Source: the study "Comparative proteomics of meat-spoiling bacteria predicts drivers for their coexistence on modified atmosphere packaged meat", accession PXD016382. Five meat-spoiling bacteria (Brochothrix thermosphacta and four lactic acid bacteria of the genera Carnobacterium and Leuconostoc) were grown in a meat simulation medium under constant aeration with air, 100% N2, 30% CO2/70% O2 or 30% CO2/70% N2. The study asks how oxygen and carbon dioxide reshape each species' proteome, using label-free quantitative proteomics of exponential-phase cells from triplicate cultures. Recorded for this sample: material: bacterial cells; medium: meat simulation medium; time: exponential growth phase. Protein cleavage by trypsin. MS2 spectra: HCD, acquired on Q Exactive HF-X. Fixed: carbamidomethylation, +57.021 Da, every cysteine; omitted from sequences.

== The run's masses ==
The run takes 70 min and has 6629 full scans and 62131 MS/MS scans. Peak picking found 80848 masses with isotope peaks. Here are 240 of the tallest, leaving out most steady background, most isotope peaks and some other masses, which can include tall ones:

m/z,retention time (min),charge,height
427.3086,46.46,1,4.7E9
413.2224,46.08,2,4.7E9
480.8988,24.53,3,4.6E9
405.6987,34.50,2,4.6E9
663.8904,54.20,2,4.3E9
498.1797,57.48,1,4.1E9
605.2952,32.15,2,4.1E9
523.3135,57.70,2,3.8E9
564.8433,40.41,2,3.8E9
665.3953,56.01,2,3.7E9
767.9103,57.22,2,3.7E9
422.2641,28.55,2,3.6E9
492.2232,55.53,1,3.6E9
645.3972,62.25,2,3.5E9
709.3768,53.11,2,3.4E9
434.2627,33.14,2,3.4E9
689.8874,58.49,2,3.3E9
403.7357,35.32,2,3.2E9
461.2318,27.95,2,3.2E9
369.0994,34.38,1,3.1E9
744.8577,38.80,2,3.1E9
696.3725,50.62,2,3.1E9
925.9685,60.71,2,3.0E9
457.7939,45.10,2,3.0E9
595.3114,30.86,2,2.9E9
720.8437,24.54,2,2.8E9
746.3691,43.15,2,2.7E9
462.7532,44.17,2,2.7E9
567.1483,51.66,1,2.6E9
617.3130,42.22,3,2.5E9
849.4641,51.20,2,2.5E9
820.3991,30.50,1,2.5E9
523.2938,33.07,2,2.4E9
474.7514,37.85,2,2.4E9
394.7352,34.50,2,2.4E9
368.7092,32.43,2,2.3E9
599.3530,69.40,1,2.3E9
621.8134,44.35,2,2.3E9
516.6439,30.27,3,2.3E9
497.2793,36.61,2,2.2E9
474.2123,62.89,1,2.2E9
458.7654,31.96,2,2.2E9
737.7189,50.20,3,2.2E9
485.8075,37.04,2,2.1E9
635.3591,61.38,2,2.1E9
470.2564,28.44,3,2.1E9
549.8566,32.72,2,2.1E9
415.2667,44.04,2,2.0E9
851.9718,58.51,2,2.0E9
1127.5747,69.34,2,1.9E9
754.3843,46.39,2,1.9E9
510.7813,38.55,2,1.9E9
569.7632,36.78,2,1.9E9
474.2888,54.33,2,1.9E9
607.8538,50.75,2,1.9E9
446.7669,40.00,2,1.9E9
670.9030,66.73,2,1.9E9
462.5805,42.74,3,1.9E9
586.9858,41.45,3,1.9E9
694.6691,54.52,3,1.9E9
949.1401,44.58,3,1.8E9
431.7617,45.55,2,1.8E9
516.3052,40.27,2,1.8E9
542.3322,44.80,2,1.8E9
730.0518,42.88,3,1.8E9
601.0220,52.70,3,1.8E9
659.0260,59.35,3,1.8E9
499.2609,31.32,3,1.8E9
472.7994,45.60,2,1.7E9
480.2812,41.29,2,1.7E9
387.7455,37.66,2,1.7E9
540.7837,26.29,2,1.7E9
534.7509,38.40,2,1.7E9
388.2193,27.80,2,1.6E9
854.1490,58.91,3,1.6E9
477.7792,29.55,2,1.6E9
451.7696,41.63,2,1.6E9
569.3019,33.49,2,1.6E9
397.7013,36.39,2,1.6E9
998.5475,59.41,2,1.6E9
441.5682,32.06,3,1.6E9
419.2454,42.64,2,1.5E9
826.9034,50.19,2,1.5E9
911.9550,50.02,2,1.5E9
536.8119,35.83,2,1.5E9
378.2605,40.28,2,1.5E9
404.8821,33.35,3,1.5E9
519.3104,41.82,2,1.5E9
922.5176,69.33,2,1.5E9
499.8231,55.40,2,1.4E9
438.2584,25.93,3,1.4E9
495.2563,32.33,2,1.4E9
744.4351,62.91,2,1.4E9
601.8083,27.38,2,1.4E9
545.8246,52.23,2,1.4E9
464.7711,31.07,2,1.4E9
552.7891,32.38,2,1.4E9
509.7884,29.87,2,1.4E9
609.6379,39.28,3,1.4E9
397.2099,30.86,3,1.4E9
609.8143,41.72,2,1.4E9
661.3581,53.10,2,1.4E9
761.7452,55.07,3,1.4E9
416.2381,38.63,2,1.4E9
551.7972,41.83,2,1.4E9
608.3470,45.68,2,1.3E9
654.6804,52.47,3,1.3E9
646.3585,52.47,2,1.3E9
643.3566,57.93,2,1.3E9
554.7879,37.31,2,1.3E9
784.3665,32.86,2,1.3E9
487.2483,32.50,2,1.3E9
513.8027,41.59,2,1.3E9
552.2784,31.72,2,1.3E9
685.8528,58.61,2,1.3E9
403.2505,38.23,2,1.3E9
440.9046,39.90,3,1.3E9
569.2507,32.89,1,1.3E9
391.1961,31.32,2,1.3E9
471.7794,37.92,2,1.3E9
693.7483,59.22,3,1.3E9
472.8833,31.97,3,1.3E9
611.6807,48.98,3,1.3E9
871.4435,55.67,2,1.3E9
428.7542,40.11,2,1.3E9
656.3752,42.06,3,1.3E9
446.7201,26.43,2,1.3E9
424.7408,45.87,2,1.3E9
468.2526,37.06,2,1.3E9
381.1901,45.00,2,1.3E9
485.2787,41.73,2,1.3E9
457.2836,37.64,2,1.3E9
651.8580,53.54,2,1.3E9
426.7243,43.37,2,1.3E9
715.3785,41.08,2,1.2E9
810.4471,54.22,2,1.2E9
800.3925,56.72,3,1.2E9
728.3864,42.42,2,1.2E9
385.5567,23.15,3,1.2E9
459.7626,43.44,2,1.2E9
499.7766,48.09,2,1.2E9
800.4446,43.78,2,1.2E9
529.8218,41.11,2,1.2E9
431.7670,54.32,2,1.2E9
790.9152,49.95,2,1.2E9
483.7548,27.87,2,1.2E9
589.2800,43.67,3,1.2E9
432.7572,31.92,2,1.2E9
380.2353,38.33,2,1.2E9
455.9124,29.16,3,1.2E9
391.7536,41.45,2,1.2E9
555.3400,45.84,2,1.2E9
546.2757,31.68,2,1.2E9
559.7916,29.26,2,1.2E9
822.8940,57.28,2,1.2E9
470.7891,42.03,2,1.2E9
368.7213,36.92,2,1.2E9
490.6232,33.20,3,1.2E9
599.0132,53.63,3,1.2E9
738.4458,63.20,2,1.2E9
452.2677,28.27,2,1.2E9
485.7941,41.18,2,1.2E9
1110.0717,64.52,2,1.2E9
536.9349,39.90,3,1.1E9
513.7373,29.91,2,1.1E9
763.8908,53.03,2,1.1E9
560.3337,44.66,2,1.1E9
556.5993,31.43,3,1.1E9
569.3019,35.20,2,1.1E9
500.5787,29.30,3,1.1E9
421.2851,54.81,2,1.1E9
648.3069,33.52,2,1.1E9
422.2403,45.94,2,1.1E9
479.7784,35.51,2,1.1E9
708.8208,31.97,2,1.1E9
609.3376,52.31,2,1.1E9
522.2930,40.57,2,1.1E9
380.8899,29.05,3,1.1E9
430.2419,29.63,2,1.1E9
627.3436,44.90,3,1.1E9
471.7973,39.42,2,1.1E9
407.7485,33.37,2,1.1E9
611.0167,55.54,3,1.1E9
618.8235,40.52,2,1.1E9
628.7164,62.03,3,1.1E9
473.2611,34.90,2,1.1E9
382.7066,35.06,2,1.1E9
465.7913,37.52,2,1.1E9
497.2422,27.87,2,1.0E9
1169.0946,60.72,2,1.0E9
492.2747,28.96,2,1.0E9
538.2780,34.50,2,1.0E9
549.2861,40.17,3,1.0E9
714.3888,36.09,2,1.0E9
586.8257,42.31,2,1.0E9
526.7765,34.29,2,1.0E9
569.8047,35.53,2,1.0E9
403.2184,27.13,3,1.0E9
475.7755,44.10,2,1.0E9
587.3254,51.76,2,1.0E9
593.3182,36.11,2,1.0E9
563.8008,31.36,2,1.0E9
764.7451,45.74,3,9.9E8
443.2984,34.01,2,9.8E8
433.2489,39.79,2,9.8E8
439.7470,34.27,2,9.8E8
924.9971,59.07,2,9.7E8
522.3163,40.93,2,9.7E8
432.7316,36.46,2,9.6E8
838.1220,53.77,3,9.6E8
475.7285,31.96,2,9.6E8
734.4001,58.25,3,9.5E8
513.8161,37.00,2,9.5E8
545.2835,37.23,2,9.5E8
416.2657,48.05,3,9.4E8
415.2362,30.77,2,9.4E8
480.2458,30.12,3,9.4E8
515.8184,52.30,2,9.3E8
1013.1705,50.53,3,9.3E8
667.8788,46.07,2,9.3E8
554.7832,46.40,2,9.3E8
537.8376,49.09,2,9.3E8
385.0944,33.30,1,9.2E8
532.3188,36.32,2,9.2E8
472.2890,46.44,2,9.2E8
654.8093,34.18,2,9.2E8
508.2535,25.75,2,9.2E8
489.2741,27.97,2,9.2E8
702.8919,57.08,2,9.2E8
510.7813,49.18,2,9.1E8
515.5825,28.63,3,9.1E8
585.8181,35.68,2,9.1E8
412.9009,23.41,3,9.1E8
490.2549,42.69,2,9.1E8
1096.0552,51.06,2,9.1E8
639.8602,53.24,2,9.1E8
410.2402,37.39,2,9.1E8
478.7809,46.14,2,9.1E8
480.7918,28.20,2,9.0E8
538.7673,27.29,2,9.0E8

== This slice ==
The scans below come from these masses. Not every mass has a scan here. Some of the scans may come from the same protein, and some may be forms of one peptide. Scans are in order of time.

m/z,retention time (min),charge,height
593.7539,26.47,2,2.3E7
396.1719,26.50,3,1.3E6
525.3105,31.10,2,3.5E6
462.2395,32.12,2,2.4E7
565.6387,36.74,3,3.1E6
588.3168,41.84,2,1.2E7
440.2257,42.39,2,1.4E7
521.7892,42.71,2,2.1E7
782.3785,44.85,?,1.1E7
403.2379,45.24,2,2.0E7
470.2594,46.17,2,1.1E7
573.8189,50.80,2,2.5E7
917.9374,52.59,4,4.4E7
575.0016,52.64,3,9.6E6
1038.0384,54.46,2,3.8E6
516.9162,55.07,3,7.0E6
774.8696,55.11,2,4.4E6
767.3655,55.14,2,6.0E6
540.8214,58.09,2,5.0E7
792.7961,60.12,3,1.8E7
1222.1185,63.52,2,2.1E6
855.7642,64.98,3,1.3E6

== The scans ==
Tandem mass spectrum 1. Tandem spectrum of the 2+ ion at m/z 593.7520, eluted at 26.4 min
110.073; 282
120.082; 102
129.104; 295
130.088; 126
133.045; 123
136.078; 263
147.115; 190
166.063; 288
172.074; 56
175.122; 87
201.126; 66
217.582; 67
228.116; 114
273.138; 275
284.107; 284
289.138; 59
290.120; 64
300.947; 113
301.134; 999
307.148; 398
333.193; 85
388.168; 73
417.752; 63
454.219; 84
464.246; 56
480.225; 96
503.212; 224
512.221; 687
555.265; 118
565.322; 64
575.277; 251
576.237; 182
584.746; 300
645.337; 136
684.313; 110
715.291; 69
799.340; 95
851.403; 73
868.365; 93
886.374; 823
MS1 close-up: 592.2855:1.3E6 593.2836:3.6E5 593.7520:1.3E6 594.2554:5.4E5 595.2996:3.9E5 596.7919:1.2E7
Peaks accounted for: 301.134: b2, 886.374: y7, 512.221: y8^2+, 307.148: y2, 584.746: parent-18^2+, 129.104: y1-18, 110.073: immonium H, 273.138: a2, 136.078: immonium Y, 503.212: y8-18^2+, 147.115: y1, 130.088: y1-17, 133.045: immonium C(cam), 555.265: y4, 684.313: y5, 120.082: immonium F, 799.340: y6, 868.365: y7-18, 454.219: y3, 388.168: b3, 290.120: y2-17, 289.138: y2-18
What it could be:
1. YHSDETFCK: 0.99

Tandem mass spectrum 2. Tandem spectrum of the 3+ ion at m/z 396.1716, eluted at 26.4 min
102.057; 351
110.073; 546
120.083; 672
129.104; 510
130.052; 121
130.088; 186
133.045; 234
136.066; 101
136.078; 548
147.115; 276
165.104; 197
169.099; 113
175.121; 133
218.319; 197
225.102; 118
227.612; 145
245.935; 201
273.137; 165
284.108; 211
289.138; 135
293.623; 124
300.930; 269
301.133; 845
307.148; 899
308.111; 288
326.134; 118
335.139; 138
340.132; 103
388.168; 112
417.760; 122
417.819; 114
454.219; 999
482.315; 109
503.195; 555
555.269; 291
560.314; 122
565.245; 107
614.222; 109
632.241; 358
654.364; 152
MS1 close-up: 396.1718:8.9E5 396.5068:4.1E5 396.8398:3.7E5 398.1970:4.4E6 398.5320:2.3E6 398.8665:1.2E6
Same neutral mass as scan 1, at another charge and at about the same time. Shared peaks include scan 1's b2, b3, y1, y2, y3 and y4.
Peaks accounted for: 454.219: y3, 307.148: y2, 301.133: b2, 120.083: immonium F, 503.195: b4, 136.078: immonium Y, 110.073: immonium H, 129.104: y1-18, 632.241: b5, 102.057: immonium E, 555.269: y4, 308.111: int FC, 147.115: y1, 133.045: immonium C(cam), 130.088: y1-17, 273.137: a2, 227.612: y3^2+, 289.138: y2-18, 225.102: int HS, 388.168: b3, 614.222: b5-18, 340.132: int HSD
What it could be:
1. YHSDETFCK: 0.99

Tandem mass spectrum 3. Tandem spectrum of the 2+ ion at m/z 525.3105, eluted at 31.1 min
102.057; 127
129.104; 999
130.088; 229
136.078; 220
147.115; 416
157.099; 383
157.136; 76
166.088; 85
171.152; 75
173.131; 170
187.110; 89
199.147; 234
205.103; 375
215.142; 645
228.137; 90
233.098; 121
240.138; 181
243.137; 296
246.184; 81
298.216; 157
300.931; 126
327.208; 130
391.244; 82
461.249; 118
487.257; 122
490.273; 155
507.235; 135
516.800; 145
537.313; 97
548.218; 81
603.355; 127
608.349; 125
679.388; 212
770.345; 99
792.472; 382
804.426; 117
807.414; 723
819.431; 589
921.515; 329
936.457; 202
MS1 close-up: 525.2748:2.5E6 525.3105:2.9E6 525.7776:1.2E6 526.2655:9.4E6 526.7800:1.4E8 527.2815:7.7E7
Peaks accounted for: 129.104: y1-18, 147.115: y1, 792.472: y8, 921.515: y9, 130.088: y1-17, 136.078: immonium Y, 679.388: y7, 240.138: b2-18, 516.800: parent-17^2+, 327.208: int LAAA, 102.057: immonium E, 608.349: y6, 537.313: y5, 246.184: y2
What it could be:
1. KELAAAGYVK: 0.99

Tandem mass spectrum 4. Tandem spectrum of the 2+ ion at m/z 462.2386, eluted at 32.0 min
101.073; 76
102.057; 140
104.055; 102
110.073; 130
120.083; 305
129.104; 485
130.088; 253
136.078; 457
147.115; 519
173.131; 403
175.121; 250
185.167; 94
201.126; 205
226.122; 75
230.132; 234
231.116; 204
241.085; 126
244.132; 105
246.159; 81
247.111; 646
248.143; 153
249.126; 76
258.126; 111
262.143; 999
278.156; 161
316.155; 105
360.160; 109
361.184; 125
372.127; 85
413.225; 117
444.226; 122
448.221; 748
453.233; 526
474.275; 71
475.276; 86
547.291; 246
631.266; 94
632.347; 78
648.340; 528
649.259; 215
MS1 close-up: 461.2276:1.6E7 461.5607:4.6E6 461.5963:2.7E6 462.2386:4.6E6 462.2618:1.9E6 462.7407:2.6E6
Peaks accounted for: 448.221: y4, 648.340: y6, 453.233: parent-18^2+, 120.083: immonium F, 175.121: y1, 547.291: y5, 248.143: a2, 102.057: immonium E, 361.184: y3, 258.126: b2-18, 360.160: b3-17, 244.132: int VSG, 101.073: a1, 226.122: int VSG-18
What it could be:
1. QFTVSGER: 0.99

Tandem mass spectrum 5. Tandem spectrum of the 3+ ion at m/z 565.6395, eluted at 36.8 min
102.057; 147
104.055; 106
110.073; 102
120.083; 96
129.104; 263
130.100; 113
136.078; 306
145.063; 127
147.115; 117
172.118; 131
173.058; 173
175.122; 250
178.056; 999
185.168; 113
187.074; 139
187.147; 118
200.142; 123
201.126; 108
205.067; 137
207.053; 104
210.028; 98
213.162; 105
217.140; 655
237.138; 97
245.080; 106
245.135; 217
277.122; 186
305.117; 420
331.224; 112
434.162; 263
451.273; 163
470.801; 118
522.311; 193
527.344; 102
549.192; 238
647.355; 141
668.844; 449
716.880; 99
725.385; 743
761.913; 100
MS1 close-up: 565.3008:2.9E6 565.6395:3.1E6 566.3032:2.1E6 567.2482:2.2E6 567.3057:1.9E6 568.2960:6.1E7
Peaks accounted for: 725.385: y13^2+, 217.140: a2, 668.844: y12^2+, 175.122: y1, 245.135: b2, 102.057: immonium E, 331.224: y2, 104.055: immonium M, 120.083: immonium F
What it could be:
1. MIISESSGFAKPDRR at M+1: 0.65
2. anything else: 0.35

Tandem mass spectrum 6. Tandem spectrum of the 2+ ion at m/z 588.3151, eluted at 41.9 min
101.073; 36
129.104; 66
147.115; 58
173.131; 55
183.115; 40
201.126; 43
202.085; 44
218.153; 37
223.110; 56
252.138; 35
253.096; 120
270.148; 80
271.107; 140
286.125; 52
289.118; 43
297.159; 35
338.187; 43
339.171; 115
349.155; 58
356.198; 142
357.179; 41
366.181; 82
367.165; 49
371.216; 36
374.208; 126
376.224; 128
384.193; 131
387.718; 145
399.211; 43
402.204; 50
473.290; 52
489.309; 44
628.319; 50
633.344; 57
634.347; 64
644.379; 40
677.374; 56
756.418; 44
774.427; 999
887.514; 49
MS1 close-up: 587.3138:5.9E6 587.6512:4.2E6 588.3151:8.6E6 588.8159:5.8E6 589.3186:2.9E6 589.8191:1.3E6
Peaks accounted for: 774.427: y7, 387.718: y7^2+, 271.107: b4-18, 384.193: b5-18, 376.224: y3, 374.208: a5, 129.104: y1-18, 147.115: y1, 677.374: y6, 173.131: int SL-28, 286.125: int PGM, 402.204: b5, 628.319: int PGMITQ, 887.514: y8, 489.309: y4, 202.085: b3, 756.418: y7-18, 289.118: b4, 201.126: int SL, 399.211: int LPGM, 183.115: int SL-18, 101.073: immonium Q
What it could be:
1. GGSSLPGMITQK: 0.99

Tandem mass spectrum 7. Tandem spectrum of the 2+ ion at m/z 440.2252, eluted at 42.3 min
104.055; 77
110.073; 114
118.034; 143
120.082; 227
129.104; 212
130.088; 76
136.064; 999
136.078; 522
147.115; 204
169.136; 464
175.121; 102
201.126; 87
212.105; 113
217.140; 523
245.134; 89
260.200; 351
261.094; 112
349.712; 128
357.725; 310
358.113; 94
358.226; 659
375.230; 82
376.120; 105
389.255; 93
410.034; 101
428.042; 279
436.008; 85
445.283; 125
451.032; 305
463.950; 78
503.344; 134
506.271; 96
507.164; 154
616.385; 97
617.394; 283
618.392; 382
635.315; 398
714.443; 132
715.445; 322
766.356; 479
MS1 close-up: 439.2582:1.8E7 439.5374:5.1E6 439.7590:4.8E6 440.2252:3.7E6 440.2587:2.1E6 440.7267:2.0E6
Peaks accounted for: 217.140: a2, 766.356: y6, 635.315: y5, 260.200: y2, 129.104: y1-18, 147.115: y1, 507.164: int MEMD, 376.120: int EMD, 506.271: y4, 358.113: int EMD-18, 245.134: b2, 375.230: y3, 104.055: immonium M, 130.088: y1-17
What it could be:
1. IMEMDIK: 0.99

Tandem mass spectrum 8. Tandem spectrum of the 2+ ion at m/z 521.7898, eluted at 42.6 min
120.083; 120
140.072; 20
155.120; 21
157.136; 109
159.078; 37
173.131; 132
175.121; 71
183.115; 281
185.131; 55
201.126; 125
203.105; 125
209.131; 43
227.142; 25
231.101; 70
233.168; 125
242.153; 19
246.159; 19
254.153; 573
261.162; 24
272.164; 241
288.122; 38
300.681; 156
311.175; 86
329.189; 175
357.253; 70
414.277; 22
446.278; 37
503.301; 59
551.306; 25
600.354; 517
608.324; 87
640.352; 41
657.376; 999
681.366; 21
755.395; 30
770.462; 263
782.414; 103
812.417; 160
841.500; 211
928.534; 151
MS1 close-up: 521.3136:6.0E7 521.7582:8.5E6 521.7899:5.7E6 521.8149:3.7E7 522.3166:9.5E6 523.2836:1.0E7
Peaks accounted for: 233.168: a2, 120.083: immonium F, 782.414: y7, 261.162: b2, 681.366: y6
What it could be:
1. FITYSNLGK: 0.90

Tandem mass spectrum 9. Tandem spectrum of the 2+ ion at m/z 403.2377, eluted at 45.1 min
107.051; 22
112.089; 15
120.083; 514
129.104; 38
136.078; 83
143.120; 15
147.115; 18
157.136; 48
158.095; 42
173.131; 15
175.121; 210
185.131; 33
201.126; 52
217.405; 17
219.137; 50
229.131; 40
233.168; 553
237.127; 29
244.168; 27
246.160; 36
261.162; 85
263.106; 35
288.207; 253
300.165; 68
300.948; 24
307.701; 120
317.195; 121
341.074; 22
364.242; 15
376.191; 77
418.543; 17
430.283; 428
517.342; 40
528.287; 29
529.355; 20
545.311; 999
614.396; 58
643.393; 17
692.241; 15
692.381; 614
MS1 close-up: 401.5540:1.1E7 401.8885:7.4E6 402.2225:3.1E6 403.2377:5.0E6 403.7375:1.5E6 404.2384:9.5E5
Peaks accounted for: 545.311: y5, 692.381: y6, 233.168: a2, 120.083: immonium F, 430.283: y4, 175.121: y1, 317.195: y3, 261.162: b2, 376.191: b3, 157.136: int LA-28, 158.095: y1-17, 229.131: y2-17, 246.160: y2, 263.106: int FD, 185.131: int LA, 528.287: y5-17, 112.089: immonium R-17
What it could be:
1. IFDLAAR: 0.99

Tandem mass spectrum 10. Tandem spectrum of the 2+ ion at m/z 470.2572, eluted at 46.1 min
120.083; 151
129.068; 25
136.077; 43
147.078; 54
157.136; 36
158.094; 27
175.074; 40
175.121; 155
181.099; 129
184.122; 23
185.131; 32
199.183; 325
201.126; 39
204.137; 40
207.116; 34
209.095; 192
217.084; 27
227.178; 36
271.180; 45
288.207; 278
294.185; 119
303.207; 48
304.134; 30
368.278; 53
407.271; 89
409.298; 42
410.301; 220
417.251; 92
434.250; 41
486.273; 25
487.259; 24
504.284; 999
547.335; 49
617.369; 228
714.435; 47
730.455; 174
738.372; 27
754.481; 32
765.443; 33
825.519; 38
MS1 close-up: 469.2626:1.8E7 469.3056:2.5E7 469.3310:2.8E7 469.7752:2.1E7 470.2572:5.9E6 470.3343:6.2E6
Peaks accounted for: 120.083: immonium F, 147.078: a2, 547.335: y5, 303.207: y3, 434.250: y4, 204.137: y2, 175.074: b2, 765.443: y7, 304.134: b3-18
What it could be:
1. SSFAIMVGK: 0.90

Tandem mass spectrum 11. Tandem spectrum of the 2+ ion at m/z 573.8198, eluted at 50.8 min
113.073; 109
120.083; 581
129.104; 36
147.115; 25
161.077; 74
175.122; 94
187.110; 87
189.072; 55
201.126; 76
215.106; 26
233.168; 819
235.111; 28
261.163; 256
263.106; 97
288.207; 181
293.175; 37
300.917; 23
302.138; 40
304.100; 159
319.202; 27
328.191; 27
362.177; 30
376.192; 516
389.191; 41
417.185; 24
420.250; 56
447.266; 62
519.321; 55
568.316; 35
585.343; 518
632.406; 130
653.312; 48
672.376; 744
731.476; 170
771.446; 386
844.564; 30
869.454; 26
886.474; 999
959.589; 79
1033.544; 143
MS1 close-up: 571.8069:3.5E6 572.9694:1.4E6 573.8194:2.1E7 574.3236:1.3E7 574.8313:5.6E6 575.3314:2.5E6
Peaks accounted for: 886.474: y8, 233.168: a2, 672.376: y6, 120.083: immonium F, 585.343: y5, 376.192: b3, 771.446: y7, 261.163: b2, 288.207: y2, 1033.544: y9, 263.106: int FD, 175.122: y1, 187.110: int VS, 302.138: int DVS, 293.175: y5^2+, 568.316: y5-17, 362.177: int FDV, 235.111: int FD-28, 869.454: y8-17, 215.106: int DV
What it could be:
1. LFDVSPAEIR: 0.99
Apparently also in the isolation window: GMDIVIVTTAK (2+, m/z 574.33): 147.115: y1, 189.072: b2, 304.100: b3, 319.202: y3, 417.185: b4, 420.250: y4, 519.321: y5, 632.406: y6, 731.476: y7, 844.564: y8, 959.589: y9

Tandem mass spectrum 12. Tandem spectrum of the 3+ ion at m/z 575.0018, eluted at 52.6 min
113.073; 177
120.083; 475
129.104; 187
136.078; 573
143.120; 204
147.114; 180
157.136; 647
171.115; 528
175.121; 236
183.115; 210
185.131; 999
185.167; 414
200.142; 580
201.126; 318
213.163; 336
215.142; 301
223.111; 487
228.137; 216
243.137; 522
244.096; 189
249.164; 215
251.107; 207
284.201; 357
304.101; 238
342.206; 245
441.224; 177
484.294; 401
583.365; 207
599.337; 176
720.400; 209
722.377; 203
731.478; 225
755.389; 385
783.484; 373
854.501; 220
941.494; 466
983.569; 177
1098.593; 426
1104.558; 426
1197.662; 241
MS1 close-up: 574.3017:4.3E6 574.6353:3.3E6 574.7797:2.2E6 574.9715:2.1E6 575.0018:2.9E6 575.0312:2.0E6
Peaks accounted for: 185.131: b2, 157.136: a2, 1098.593: y10, 484.294: y4, 783.484: y7, 284.201: b3, 342.206: int VLE, 1197.662: y11, 720.400: y13^2+, 583.365: y5, 129.104: y1-18, 147.114: y1, 983.569: y9, 599.337: y11^2+
What it could be:
1. IAVLEVDEASLVHVTK: 0.99

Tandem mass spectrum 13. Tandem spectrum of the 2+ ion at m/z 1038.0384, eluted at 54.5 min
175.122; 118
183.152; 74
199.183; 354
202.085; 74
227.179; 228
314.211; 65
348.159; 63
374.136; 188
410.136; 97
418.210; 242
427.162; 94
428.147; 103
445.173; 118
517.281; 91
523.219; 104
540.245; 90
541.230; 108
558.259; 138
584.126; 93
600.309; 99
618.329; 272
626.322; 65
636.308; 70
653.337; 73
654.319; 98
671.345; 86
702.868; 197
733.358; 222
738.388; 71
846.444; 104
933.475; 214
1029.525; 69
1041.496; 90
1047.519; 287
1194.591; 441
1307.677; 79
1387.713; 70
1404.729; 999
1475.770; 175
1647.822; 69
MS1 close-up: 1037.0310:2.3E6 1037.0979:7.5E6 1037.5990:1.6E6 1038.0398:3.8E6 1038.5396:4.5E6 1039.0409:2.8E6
Peaks accounted for: 1404.729: y12, 1194.591: y10, 199.183: a2, 1047.519: y9, 618.329: y5, 418.210: y3, 227.179: b2, 733.358: y6, 933.475: y8, 702.868: y12^2+, 374.136: int SNGD, 1475.770: y13, 175.122: y1, 846.444: y7, 600.309: b6, 654.319: b7-17, 517.281: y4, 671.345: b7, 1307.677: y11, 202.085: int SN, 653.337: b7-18, 738.388: y13^2+, 1387.713: y12-17, 1029.525: parent-17^2+, 1647.822: y15, 314.211: b3
What it could be:
1. IISNGDAPIFNSLDTVNER: 0.99

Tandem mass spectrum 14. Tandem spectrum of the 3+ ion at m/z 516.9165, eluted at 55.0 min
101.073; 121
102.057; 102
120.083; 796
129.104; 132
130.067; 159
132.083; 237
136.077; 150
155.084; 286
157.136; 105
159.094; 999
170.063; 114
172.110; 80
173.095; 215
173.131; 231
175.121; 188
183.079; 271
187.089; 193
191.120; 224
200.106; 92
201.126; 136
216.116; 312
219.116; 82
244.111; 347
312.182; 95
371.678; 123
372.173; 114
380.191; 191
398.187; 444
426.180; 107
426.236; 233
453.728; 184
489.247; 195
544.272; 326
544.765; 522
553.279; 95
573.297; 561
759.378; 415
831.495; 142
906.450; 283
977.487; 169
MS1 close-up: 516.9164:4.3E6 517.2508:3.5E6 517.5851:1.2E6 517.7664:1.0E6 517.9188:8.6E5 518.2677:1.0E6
Peaks accounted for: 159.094: immonium W, 120.083: immonium F, 573.297: y4, 544.765: y8-17^2+, 759.378: y5, 244.111: int GW, 216.116: int GW-28, 906.450: y6, 183.079: b2-18, 191.120: int AF-28, 173.095: a2, 489.247: y7^2+, 380.191: y5^2+, 175.121: y1, 453.728: y6^2+, 977.487: y7, 371.678: y5-17^2+, 101.073: immonium Q, 372.173: int GWQ, 426.180: b4-18, 102.057: a1, 553.279: y8^2+, 312.182: y2, 200.106: int QA, 219.116: int AF, 172.110: int QA-28
What it could be:
1. EAGWQAFWFNHR: 0.99

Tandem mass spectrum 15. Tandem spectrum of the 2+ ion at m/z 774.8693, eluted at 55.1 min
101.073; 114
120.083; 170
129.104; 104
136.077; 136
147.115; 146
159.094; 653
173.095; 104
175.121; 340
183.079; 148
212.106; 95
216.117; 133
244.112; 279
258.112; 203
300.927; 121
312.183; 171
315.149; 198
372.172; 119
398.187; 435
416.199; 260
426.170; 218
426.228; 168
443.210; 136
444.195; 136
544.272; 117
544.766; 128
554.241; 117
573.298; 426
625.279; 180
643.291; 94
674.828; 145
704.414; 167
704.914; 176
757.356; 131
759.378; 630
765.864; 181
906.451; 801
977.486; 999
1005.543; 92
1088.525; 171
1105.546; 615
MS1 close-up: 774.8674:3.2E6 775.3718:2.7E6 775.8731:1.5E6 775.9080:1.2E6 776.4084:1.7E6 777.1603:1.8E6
Same neutral mass as scan 14, at another charge and at about the same time. Recurring here: scan 14's y1, y2, y4, y5, y6 and y7.
Peaks accounted for: 977.486: y7, 906.451: y6, 159.094: immonium W, 759.378: y5, 1105.546: y8, 573.298: y4, 175.121: y1, 244.112: int GW, 416.199: a4, 258.112: b3, 315.149: int WQ, 765.864: parent-18^2+, 625.279: b6-18, 312.183: y2, 1088.525: y8-17, 120.083: immonium F, 426.228: y3, 183.079: b2-18, 674.828: y10^2+, 444.195: b4, 443.210: int AGWQ, 216.117: int GW-28, 544.766: y8-17^2+, 372.172: int GWQ, 554.241: b5-18, 101.073: immonium Q, 173.095: a2, 643.291: b6
What it could be:
1. EAGWQAFWFNHR: 0.99

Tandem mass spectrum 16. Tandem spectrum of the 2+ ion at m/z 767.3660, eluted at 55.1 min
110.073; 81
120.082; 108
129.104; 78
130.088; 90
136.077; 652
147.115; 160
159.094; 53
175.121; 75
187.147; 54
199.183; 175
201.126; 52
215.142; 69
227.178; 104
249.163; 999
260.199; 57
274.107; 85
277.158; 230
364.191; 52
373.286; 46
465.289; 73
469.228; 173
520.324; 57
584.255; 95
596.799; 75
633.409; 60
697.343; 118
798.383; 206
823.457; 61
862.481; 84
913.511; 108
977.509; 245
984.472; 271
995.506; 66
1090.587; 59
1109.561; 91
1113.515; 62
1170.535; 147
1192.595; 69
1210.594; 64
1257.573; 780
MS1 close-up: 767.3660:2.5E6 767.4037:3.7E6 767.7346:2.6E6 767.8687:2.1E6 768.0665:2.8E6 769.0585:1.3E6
Peaks accounted for: 249.163: a2, 1257.573: y10, 136.077: immonium Y, 984.472: y7, 277.158: b2, 798.383: y6, 469.228: y3, 1170.535: y9, 697.343: y5, 584.255: y4, 274.107: int SGE, 175.121: y1, 215.142: int TL, 1113.515: y8, 187.147: int TL-28, 159.094: immonium W, 201.126: int IS, 364.191: b3
What it could be:
1. YISGEWTLN(+0.98)YMR: 0.99

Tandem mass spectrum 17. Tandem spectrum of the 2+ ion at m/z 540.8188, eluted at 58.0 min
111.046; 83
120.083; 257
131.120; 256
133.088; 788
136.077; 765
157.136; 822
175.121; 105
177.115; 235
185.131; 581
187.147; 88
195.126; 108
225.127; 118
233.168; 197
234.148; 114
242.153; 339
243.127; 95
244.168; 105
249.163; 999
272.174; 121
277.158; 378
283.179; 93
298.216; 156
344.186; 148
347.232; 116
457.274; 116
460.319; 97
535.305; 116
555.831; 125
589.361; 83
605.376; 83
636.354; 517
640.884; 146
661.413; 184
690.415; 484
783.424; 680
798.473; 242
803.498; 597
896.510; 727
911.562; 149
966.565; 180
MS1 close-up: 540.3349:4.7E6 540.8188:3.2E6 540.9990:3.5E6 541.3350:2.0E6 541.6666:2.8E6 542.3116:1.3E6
Peaks accounted for: 157.136: a2, 896.510: y7, 783.424: y6, 185.131: b2, 636.354: y5, 120.083: immonium F, 298.216: b3, 535.305: y4, 175.121: y1
What it could be:
1. AILFTNVFR: 0.99
Apparently also in the isolation window: LYLTELLSK (2+, m/z 540.33): 234.148: y2, 277.158: b2, 347.232: y3, 460.319: y4, 589.361: y5, 690.415: y6, 803.498: y7, 966.565: y8

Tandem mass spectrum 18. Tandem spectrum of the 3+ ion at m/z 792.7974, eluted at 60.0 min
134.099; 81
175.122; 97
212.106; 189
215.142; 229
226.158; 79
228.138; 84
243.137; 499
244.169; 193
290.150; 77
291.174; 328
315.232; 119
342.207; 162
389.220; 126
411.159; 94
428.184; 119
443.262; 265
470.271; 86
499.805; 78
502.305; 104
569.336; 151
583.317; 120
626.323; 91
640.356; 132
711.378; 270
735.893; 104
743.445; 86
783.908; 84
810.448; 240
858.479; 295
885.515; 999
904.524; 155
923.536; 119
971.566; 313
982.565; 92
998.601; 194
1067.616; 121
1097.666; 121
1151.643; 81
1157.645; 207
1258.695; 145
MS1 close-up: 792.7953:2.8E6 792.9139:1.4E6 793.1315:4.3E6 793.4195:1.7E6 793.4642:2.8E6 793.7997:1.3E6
Peaks accounted for: 885.515: y8, 243.137: b2, 711.378: int PKDELQ, 443.262: y8^2+, 215.142: a2, 998.601: y9, 342.207: b3, 904.524: y16^2+, 569.336: b6, 640.356: b12^2+, 1067.616: y20^2+, 1097.666: y10, 583.317: int PKDEL, 982.565: y18^2+, 626.323: int PNLSDV, 470.271: b5, 228.138: int QV, 1151.643: b11, 226.158: int PK, 499.805: y9^2+
What it could be:
1. LEVAGVPKDELQVLPNLSDVIK: 0.90
Apparently also in the isolation window: NPDTWIDQIIVDR (2+, m/z 792.92): 175.122: y1, 212.106: b2, 290.150: y2, 389.220: y3, 428.184: b4, 502.305: y4, 743.445: y6, 858.479: y7, 971.566: y8, 1157.645: y9, 1258.695: y10

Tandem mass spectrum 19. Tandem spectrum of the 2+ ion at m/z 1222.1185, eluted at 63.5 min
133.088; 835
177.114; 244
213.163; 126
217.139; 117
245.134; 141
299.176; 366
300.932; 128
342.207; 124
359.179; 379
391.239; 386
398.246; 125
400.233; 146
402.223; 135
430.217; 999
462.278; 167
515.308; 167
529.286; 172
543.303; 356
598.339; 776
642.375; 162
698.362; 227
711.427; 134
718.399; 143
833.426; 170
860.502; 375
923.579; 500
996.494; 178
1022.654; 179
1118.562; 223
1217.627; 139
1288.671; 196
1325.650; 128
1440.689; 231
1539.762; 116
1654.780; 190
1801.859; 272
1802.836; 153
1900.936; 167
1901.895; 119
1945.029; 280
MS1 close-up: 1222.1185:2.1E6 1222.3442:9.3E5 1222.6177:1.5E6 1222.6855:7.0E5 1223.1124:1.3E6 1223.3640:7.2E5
Peaks accounted for: 430.217: b4, 391.239: y3, 359.179: b3, 299.176: int INA, 543.303: b5, 1801.859: y15, 1440.689: y12, 1118.562: b10, 1654.780: y14, 996.494: y8, 833.426: y7, 1900.936: y16, 462.278: y4, 515.308: a5, 642.375: b6, 718.399: y6, 245.134: b2, 402.223: a4, 1325.650: y11, 213.163: int IV, 398.246: int NAIV, 217.139: a2, 1539.762: y13
What it could be:
1. MINAIVFDVDDTLYDQQAPFK: 0.99

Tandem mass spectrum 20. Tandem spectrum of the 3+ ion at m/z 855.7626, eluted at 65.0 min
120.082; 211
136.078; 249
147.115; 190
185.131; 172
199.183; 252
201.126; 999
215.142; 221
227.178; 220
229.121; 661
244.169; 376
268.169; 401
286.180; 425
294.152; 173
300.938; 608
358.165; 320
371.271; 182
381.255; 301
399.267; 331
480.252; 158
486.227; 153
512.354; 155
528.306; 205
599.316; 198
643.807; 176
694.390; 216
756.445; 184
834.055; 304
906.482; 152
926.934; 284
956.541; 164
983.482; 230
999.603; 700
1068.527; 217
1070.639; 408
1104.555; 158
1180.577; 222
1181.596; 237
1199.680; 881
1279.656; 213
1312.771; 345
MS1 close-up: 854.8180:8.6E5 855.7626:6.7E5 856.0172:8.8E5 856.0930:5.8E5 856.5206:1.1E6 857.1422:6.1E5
Peaks accounted for: none
What it could be: not identified

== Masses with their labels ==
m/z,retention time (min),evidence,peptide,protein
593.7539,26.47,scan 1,YHSDETFCK,HAD family hydrolase (A0AAW9K4G5)
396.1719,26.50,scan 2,YHSDETFCK,HAD family hydrolase (A0AAW9K4G5)
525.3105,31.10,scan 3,KELAAAGYVK,murT
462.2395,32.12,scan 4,QFTVSGER,murT
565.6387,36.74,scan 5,MIISESSGFAKPDRR at M+1 (uncertain),"HAD family hydrolase (A0AAW9K4G5), if the peptide is right"
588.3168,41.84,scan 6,GGSSLPGMITQK,murT
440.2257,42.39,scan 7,IMEMDIK,murT
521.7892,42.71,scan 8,FITYSNLGK,murT
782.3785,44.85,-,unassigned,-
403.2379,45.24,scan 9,IFDLAAR,HAD family hydrolase (A0AAW9K4G5)
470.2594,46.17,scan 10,SSFAIMVGK,murT
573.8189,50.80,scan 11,LFDVSPAEIR,murT
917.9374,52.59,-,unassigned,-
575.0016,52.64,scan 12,IAVLEVDEASLVHVTK,murT
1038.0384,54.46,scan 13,IISNGDAPIFNSLDTVNER,murT
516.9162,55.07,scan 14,EAGWQAFWFNHR,HAD family hydrolase (A0AAW9K4G5)
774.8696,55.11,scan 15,EAGWQAFWFNHR,HAD family hydrolase (A0AAW9K4G5)
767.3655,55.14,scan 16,YISGEWTLN(+0.98)YMR,HAD family hydrolase (A0AAW9K4G5)
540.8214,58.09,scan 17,AILFTNVFR,murT
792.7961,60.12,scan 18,LEVAGVPKDELQVLPNLSDVIK,murT
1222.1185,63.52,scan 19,MINAIVFDVDDTLYDQQAPFK,HAD family hydrolase (A0AAW9K4G5)
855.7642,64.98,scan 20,unassigned,-

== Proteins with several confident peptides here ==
- Scans 1, 2, 9, 14, 15, 16 and 19: 5 peptides of HAD family hydrolase (RAK27_05710, A0AAW9K4G5). These scans cover residues 1-21, 46-66, 165-171 and 196-207 of its 237 residues. Scan 5 may belong here too.
- Scans 3, 4, 6, 7, 8, 10, 11, 12, 13, 17 and 18: 11 peptides of Lipid II isoglutaminyl synthase (glutamine-hydrolyzing) subunit MurT (murT, A0AAW9K1L7). These scans cover residues 5-13, 25-36, 109-124, 130-138, 166-184, 219-227, 286-295, 370-384, 392-413 and 437-446 of its 449 residues.